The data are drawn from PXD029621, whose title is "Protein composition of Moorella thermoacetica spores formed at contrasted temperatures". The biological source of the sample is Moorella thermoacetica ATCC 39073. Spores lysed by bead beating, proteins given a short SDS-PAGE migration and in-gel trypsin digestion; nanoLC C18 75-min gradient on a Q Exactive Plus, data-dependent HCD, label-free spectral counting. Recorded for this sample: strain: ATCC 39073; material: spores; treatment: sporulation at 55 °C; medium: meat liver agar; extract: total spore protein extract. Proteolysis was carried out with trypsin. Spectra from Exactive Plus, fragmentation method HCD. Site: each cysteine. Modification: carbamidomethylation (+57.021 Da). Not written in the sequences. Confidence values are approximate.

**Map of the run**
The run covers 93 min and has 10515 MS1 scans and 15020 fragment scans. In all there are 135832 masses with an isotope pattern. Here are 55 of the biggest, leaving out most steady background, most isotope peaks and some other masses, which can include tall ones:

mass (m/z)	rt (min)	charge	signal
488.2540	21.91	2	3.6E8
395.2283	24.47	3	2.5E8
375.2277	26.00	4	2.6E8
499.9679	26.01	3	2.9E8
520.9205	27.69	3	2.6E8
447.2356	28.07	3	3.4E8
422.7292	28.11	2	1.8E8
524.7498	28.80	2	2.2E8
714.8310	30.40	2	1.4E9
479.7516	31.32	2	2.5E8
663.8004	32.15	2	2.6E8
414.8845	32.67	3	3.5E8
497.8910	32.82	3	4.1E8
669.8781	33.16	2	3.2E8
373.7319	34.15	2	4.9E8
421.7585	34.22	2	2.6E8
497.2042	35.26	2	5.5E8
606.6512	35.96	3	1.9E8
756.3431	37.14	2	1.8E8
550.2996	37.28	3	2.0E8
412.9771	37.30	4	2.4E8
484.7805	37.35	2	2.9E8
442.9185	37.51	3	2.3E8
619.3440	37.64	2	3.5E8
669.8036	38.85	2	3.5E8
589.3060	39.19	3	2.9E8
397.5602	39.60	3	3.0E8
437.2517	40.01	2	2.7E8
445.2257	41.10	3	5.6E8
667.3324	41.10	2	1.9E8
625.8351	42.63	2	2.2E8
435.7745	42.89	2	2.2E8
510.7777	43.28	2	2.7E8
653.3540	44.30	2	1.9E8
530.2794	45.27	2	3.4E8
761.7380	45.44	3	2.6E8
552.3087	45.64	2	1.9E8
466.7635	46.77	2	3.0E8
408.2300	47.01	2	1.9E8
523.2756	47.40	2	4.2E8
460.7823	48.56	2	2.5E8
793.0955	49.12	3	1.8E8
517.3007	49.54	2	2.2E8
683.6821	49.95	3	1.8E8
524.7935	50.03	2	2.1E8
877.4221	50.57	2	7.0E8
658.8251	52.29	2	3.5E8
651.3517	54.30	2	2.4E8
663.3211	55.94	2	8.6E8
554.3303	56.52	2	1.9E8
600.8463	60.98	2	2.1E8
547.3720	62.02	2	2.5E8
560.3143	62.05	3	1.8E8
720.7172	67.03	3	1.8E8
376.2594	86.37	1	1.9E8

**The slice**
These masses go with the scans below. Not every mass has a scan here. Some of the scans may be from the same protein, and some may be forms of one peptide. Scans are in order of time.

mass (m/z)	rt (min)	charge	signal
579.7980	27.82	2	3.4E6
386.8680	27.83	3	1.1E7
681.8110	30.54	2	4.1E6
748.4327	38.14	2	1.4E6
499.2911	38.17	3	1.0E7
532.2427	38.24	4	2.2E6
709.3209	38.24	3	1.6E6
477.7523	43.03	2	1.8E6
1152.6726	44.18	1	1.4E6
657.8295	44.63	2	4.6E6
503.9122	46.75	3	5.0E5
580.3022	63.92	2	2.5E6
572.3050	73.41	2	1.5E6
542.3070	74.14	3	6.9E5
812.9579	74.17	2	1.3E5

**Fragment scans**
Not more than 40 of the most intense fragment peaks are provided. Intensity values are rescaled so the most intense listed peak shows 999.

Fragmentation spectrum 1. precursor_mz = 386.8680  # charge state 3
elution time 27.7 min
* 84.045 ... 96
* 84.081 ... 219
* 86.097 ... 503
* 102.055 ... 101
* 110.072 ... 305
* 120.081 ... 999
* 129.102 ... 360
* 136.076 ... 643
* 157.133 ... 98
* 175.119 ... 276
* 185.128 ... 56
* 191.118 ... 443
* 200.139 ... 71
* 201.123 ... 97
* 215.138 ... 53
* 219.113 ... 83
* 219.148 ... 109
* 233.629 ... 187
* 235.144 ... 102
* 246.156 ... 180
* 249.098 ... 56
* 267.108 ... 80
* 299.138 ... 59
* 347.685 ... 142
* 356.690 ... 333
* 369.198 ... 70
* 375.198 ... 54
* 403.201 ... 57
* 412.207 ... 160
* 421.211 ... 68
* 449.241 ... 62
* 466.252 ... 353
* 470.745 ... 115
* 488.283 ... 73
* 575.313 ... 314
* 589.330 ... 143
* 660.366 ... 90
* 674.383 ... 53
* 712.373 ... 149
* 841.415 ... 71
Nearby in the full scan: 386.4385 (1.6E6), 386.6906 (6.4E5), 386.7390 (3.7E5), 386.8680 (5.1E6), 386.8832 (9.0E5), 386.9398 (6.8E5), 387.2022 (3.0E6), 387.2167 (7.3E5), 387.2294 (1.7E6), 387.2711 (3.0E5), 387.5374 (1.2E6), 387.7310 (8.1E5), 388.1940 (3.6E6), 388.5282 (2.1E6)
Fragment assignments: [(175.119, "y1 +R"), (246.156, "y2 +A"), (375.198, "y3 +E"), (488.283, "y4 +L"), (575.313, "y5 +S"), (712.373, "y6 +H"), (356.690, "y6^2"), (841.415, "y7 +E"), (421.211, "y7^2"), (470.745, "y8^2 +V"), (219.113, "b2 +AF"), (347.685, "y6-18^2"), (412.207, "y7-18^2"), (191.118, "a2"), (201.123, "int SL"), (249.098, "int EH-18"), (267.108, "int EH"), (84.045, "E-18 immonium"), (86.097, "L/I immonium"), (102.055, "E immonium"), (110.072, "H immonium"), (120.081, "F immonium")]
Best candidate: AFVEHSLEAR
Reliability: 99%
Protein: Histidine--tRNA ligase (hisS, Q2RHW0)

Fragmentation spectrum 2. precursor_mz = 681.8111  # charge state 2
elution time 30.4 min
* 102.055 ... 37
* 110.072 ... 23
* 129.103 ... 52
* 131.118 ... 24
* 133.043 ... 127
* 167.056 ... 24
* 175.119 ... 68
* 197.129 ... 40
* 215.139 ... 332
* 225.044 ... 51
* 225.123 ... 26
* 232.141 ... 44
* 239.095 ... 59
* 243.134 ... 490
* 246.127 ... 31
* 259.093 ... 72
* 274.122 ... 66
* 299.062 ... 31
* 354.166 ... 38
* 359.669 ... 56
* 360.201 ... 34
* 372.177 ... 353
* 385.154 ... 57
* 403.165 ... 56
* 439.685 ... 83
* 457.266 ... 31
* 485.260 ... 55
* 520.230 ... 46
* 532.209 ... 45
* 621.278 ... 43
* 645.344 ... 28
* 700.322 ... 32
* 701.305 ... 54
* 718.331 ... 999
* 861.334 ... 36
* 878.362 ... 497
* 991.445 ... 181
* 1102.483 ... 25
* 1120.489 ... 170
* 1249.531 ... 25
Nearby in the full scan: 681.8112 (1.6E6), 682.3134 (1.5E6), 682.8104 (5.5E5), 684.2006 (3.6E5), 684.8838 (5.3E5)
Fragment assignments: [(175.119, "y1 +R"), (232.141, "y2 +G"), (360.201, "y3 +Q"), (520.230, "y4 +C"), (621.278, "y5 +T"), (718.331, "y6 +P"), (359.669, "y6^2"), (878.362, "y7 +C"), (439.685, "y7^2"), (991.445, "y8 +L"), (1120.489, "y9 +E"), (1249.531, "y10 +E"), (243.134, "b2 +LE"), (372.177, "b3 +E"), (485.260, "b4 +L"), (700.322, "y6-18"), (701.305, "y6-17"), (861.334, "y7-17"), (1102.483, "y9-18"), (225.123, "b2-18"), (354.166, "b3-18"), (215.139, "a2"), (457.266, "a4"), (246.127, "int LC-28"), (259.093, "int EE"), (274.122, "int LC"), (385.154, "int ELC-18"), (403.165, "int ELC"), (532.209, "int EELC"), (102.055, "E immonium"), (133.043, "C(cam) immonium")]
Best candidate: LEELCPTCQGR
Reliability: 99%
Protein: Histidine--tRNA ligase (hisS, Q2RHW0)

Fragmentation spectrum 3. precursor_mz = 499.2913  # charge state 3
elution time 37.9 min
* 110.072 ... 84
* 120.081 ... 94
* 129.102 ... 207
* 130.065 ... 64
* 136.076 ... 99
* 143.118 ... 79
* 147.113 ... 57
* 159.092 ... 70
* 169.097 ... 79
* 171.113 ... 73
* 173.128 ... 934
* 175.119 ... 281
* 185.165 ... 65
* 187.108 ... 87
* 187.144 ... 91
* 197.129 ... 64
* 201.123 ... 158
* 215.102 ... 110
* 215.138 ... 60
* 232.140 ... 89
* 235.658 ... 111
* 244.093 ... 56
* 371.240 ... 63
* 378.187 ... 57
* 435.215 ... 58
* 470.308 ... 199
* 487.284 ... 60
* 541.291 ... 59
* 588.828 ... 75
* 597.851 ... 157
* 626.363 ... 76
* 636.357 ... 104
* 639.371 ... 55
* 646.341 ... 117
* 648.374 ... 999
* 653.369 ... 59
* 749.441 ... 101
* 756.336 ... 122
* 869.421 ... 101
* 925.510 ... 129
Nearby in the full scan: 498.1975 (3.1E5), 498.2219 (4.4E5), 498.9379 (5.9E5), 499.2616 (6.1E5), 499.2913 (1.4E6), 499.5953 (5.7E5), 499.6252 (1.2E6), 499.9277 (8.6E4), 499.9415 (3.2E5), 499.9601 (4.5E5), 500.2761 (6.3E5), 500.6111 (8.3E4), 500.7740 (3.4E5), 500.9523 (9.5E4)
Fragment assignments: [(175.119, "y1 +R"), (470.308, "y4 +PVV"), (235.658, "y4^2"), (925.510, "y9"), (597.851, "y11^2 +LR"), (648.374, "y12^2 +T"), (201.123, "b2 +SL"), (639.371, "y12-18^2"), (173.128, "a2"), (169.097, "int AP"), (187.144, "int LT-28"), (197.129, "int PV"), (215.138, "int LT"), (371.240, "int TLR")]
Best candidate: SLTLRPEGTAPVVR
Reliability: 90%
Protein: Histidine--tRNA ligase (hisS, Q2RHW0)

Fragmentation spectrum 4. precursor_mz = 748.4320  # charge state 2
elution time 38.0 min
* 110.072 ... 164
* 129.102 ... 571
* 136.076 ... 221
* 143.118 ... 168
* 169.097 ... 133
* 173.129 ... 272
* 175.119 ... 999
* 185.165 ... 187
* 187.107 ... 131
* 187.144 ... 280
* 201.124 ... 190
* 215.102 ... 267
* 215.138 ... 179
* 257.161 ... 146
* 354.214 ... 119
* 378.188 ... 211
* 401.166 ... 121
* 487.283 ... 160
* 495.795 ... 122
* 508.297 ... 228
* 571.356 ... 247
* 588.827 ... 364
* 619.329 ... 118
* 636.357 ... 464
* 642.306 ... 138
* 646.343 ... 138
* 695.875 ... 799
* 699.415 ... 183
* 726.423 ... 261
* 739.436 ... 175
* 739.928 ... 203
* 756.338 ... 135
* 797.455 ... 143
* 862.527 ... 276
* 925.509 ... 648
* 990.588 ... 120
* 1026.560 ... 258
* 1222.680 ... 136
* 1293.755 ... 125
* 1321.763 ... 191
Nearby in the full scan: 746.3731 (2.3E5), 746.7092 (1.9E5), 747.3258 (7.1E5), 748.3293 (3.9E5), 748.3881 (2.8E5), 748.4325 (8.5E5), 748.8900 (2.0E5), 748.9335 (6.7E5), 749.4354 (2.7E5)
The same neutral mass as scan 3, at another charge and at about the same time. Recurring here: scan 3's b2, y1 and y9.
Fragment assignments: [(175.119, "y1 +R"), (699.415, "y7"), (925.509, "y9 +PE"), (201.124, "b2 +SL"), (571.356, "b5 +TLR"), (797.455, "b7 +PE"), (1026.560, "b10 +GTA"), (1222.680, "b12 +PV"), (257.161, "y2-17"), (173.129, "a2")]
Best candidate: SLTLRPEGTAPVVR
Reliability: 90%
Protein: Histidine--tRNA ligase (hisS, Q2RHW0)

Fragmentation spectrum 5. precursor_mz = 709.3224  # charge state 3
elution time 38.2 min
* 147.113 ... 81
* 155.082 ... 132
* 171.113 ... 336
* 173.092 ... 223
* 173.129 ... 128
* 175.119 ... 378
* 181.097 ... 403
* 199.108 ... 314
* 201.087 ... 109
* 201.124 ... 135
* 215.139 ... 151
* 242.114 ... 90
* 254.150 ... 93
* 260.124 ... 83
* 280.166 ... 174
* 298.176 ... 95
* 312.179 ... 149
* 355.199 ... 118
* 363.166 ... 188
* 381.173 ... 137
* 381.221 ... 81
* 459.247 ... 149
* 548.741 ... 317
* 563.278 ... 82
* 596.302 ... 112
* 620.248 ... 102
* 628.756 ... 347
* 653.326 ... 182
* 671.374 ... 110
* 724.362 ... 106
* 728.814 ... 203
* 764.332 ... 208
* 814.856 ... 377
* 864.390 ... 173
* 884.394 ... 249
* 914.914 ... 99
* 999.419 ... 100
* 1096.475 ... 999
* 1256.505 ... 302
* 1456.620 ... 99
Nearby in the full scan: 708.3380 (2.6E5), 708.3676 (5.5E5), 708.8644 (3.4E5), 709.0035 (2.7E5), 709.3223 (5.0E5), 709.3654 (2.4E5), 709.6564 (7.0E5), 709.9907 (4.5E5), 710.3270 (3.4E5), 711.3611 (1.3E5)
Fragment assignments: [(175.119, "y1 +R"), (312.179, "y2 +H"), (459.247, "y3 +F"), (596.302, "y4 +H"), (653.326, "y5 +G"), (724.362, "y6 +A"), (884.394, "y7 +C"), (999.419, "y8 +D"), (1096.475, "y9 +P"), (548.741, "y9^2"), (1256.505, "y10 +C"), (628.756, "y10^2"), (1456.620, "y12 +SL"), (728.814, "y12^2"), (764.332, "y13^2 +A"), (814.856, "y14^2 +T"), (864.390, "y15^2 +V"), (914.914, "y16^2 +T"), (201.087, "b2 +EA"), (620.248, "y10-17^2"), (381.173, "b4-18"), (173.092, "a2"), (171.113, "int PT-28"), (173.129, "int TV-28"), (181.097, "int PT-18"), (199.108, "int PT"), (201.124, "int TV"), (242.114, "int TAS-18"), (260.124, "int TAS"), (280.166, "int PTV-18"), (298.176, "int PTV")]
Best candidate: EAPTVTASLCPDCAGHFHR
Reliability: 99%
Protein: Histidine--tRNA ligase (hisS, Q2RHW0)

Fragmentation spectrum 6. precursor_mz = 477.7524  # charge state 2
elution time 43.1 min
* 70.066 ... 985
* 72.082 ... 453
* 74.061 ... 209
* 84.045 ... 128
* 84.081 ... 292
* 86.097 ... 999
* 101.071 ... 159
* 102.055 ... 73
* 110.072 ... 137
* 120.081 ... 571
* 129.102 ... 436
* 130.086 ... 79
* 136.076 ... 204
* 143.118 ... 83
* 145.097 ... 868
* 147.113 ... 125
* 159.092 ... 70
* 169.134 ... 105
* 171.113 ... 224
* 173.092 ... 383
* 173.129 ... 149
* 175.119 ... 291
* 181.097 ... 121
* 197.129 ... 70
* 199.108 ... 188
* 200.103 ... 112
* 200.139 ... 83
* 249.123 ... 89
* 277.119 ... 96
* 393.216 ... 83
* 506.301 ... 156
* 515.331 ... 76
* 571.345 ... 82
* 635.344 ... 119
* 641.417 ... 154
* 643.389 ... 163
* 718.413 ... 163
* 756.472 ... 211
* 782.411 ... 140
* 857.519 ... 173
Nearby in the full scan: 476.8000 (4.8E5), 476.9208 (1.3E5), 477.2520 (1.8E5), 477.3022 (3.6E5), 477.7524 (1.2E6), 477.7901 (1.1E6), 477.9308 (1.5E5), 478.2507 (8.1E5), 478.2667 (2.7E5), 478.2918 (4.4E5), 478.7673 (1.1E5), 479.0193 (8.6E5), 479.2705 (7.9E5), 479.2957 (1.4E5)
Fragment assignments: [(147.113, "y1 +K"), (393.216, "y3 +M[Oxidation]V"), (506.301, "y4 +I"), (635.344, "y5 +E"), (782.411, "y6 +F"), (173.092, "b2 +TA"), (129.102, "y1-18"), (130.086, "y1-17"), (571.345, "y5-64"), (718.413, "y6-64"), (74.061, "a1"), (145.097, "a2"), (249.123, "int FE-28"), (277.119, "int FE"), (72.082, "V immonium"), (84.045, "E-18 immonium"), (84.081, "K-17 immonium"), (86.097, "L/I immonium"), (102.055, "E immonium"), (120.081, "F immonium")]
Best candidate: TAFEIM[Oxidation]VK
Reliability: 99%
Protein: Histidine--tRNA ligase (hisS, Q2RHW0)
Likely also present: PTIQQLVR (2+, m/z 477.79): y1 175.119, b2 199.108, y4 515.331, y5 643.389, y6 756.472, y7 857.519

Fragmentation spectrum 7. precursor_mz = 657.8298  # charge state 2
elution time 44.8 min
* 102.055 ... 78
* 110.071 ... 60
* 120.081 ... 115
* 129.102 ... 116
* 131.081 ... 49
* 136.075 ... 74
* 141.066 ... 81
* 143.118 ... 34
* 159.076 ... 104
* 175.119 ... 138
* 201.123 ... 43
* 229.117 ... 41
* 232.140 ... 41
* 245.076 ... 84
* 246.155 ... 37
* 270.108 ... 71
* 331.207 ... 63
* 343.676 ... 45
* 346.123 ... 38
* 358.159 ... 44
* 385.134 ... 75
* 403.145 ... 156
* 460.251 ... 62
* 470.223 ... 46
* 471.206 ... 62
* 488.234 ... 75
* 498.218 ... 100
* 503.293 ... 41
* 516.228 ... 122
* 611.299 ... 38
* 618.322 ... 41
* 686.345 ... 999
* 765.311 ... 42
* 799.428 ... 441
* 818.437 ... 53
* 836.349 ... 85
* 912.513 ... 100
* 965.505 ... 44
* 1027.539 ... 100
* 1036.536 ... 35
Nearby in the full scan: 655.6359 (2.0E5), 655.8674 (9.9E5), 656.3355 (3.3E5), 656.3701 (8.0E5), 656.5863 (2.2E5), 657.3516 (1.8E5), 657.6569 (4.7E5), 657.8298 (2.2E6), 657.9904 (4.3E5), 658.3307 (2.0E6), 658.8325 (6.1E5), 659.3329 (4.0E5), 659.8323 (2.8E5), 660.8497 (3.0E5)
Fragment assignments: [(175.119, "y1 +R"), (232.140, "y2 +G"), (331.207, "y3 +V"), (460.251, "y4 +E"), (686.345, "y6 +PE"), (343.676, "y6^2"), (799.428, "y7 +L"), (912.513, "y8 +I"), (1027.539, "y9 +D"), (159.076, "b2 +GT"), (403.145, "b4 +ED"), (516.228, "b5 +I"), (141.066, "b2-18"), (270.108, "b3-18"), (385.134, "b4-18"), (498.218, "b5-18"), (611.299, "b6-18"), (131.081, "a2"), (488.234, "a5"), (201.123, "int DI-28"), (229.117, "int DI"), (245.076, "int ED"), (346.123, "int TED"), (358.159, "int EDI"), (102.055, "E immonium")]
Best candidate: GTEDILPEEVGR
Reliability: 99%
Protein: Histidine--tRNA ligase (hisS, Q2RHW0)

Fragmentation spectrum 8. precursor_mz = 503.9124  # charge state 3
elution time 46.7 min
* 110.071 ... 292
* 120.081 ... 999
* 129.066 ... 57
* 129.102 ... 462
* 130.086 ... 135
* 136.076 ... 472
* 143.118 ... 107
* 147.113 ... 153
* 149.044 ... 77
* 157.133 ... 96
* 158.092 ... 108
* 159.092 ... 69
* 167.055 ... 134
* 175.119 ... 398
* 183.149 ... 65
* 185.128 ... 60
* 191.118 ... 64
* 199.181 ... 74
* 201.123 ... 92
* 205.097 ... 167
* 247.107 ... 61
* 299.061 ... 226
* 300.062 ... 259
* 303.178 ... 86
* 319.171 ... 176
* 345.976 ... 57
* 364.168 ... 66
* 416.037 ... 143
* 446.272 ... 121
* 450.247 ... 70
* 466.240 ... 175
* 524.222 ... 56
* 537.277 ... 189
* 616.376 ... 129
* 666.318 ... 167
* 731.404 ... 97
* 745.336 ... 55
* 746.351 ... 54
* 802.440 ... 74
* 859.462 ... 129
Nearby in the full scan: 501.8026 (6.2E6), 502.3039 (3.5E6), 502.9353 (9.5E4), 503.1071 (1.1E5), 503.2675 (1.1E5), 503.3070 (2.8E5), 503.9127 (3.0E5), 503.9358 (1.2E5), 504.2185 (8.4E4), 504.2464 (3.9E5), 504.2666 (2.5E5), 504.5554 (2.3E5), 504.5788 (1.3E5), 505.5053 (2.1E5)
Fragment assignments: [(175.119, "y1 +R"), (319.171, "y3 +GS"), (466.240, "y4 +F"), (537.277, "y5 +A"), (666.318, "y6 +E"), (745.336, "b6"), (158.092, "y1-17"), (524.222, "b4-17"), (364.168, "b6-18^2"), (205.097, "int FG"), (110.071, "H immonium"), (120.081, "F immonium")]
Best candidate: QFHQFGVEAFGSR
Reliability: 99%
Protein: Histidine--tRNA ligase (hisS, Q2RHW0)

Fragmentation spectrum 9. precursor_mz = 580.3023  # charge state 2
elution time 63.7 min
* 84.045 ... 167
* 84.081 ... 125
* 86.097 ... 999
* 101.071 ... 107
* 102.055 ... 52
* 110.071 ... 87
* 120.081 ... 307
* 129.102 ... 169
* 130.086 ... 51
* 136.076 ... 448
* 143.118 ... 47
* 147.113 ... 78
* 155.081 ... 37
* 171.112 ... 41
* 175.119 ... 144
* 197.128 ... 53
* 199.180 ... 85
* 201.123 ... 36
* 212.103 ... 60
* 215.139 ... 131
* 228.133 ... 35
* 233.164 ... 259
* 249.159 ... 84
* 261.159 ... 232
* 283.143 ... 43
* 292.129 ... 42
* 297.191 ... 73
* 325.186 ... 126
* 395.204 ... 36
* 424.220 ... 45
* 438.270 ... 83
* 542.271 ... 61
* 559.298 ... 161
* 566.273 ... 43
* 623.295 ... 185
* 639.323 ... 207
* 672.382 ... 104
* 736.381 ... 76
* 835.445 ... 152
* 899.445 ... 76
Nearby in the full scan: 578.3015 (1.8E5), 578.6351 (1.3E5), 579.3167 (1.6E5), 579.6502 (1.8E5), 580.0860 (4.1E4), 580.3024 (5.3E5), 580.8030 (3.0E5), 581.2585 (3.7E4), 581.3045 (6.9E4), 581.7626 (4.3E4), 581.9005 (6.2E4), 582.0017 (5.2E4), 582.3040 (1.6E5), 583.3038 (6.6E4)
Fragment assignments: [(175.119, "y1 +R"), (566.273, "y4 +PM[Oxidation]F"), (623.295, "y5 +G"), (736.381, "y6 +L"), (899.445, "y7 +Y"), (261.159, "b2 +LF"), (424.220, "b3 +Y"), (559.298, "y5-64"), (672.382, "y6-64"), (835.445, "y7-64"), (233.164, "a2"), (143.118, "int LG-28"), (155.081, "int GP"), (171.112, "int LG"), (86.097, "L/I immonium"), (120.081, "F immonium"), (136.076, "Y immonium")]
Best candidate: LFYLGPM[Oxidation]FR
Reliability: 99%
Protein: Histidine--tRNA ligase (hisS, Q2RHW0)

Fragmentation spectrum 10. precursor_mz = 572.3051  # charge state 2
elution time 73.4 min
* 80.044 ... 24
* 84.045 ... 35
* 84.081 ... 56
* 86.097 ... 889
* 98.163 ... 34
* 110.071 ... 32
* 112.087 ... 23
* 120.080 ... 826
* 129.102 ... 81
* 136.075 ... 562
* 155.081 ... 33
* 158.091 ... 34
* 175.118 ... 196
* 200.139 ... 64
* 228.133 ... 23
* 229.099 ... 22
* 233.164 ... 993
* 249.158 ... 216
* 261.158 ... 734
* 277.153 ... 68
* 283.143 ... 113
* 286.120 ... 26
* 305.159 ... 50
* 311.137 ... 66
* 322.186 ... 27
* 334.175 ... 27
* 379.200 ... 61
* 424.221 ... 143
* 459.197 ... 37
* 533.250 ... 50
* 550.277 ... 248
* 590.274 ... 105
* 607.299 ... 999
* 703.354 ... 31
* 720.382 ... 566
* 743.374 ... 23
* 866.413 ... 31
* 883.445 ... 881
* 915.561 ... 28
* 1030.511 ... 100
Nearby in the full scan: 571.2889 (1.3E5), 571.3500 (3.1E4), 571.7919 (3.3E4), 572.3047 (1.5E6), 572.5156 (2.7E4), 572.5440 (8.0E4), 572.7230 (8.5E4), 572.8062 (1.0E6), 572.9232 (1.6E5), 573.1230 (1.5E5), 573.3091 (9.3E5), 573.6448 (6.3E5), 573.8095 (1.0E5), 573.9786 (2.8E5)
Relative to scan 9, the neutral mass is about 15.99 Da lighter. Shared peaks include that scan's b2, b3 and y1. Shifted by that mass: that scan's y4 to 550.277, y5 to 607.299, y6 to 720.382, y7 to 883.445.
Fragment assignments: [(175.118, "y1 +R"), (322.186, "y2 +F"), (550.277, "y4 +PM"), (607.299, "y5 +G"), (720.382, "y6 +L"), (883.445, "y7 +Y"), (1030.511, "y8 +F"), (261.158, "b2 +LF"), (424.221, "b3 +Y"), (158.091, "y1-17"), (305.159, "y2-17"), (533.250, "y4-17"), (590.274, "y5-17"), (703.354, "y6-17"), (866.413, "y7-17"), (233.164, "a2"), (155.081, "int GP"), (229.099, "int PM"), (249.158, "int YL-28"), (277.153, "int YL"), (283.143, "int FY-28"), (286.120, "int GPM"), (311.137, "int FY"), (334.175, "int YLG"), (86.097, "L/I immonium"), (112.087, "R-17 immonium"), (120.080, "F immonium"), (136.075, "Y immonium")]
Best candidate: LFYLGPMFR
Reliability: 99%
Protein: Histidine--tRNA ligase (hisS, Q2RHW0)

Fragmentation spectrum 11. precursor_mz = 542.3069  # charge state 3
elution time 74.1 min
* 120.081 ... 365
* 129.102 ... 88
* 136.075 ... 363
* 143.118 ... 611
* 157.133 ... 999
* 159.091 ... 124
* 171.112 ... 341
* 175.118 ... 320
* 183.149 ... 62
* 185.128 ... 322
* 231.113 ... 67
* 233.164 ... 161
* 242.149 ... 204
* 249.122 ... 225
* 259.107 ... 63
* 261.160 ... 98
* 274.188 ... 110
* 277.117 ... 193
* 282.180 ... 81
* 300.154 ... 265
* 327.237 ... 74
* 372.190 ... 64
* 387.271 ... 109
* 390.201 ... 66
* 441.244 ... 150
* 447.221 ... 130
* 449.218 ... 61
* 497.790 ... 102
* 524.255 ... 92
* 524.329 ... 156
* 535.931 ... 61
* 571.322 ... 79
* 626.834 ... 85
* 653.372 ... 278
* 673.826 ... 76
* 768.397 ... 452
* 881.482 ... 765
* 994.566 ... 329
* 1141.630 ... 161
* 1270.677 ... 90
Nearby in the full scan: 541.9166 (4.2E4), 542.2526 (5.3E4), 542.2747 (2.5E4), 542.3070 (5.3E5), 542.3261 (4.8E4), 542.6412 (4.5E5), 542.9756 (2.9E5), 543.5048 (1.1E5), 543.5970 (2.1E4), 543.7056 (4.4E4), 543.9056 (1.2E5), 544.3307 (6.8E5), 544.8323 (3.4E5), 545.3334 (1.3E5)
Fragment assignments: [(175.118, "y1 +R"), (274.188, "y2 +V"), (387.271, "y3 +L"), (524.329, "y4 +H"), (653.372, "y5 +E"), (768.397, "y6 +D"), (881.482, "y7 +L"), (441.244, "y7^2"), (994.566, "y8 +I"), (497.790, "y8^2"), (1141.630, "y9 +F"), (571.322, "y9^2"), (1270.677, "y10 +E"), (185.128, "b2 +AL"), (242.149, "b3 +G"), (626.834, "y10-18^2"), (157.133, "a2"), (143.118, "int LG-28"), (171.112, "int LG"), (233.164, "int FI-28"), (249.122, "int EF-28"), (259.107, "int EF-18"), (261.160, "int FI"), (277.117, "int EF"), (300.154, "int GIE"), (372.190, "int IEF-18"), (390.201, "int IEF"), (447.221, "int GIEF"), (120.081, "F immonium")]
Best candidate: ALGIEFILDEHLVR
Reliability: 99%
Protein: Histidine--tRNA ligase (hisS, Q2RHW0)

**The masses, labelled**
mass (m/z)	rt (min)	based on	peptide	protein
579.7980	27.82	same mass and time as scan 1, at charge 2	AFVEHSLEAR	hisS
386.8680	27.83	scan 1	AFVEHSLEAR	hisS
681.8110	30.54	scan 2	LEELCPTCQGR	hisS
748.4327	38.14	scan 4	SLTLRPEGTAPVVR	hisS
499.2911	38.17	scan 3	SLTLRPEGTAPVVR	hisS
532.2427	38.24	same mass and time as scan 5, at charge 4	EAPTVTASLCPDCAGHFHR	hisS
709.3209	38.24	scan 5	EAPTVTASLCPDCAGHFHR	hisS
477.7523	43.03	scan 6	TAFEIM[Oxidation]VK	hisS
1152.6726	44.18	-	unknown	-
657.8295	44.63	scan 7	GTEDILPEEVGR	hisS
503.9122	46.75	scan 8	QFHQFGVEAFGSR	hisS
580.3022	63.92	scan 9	LFYLGPM[Oxidation]FR	hisS
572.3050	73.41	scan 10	LFYLGPMFR	hisS
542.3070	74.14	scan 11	ALGIEFILDEHLVR	hisS
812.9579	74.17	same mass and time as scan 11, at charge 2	ALGIEFILDEHLVR	hisS

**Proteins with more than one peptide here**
- Scans 1, 2, 3, 4, 5, 6, 7, 8, 9, 10 and 11: 9 peptides of Histidine--tRNA ligase (hisS, Q2RHW0). These scans cover residues 8-19, 75-98, 104-112, 123-135, 187-197, 219-237, 244-257 and 265-272 of its 423 residues.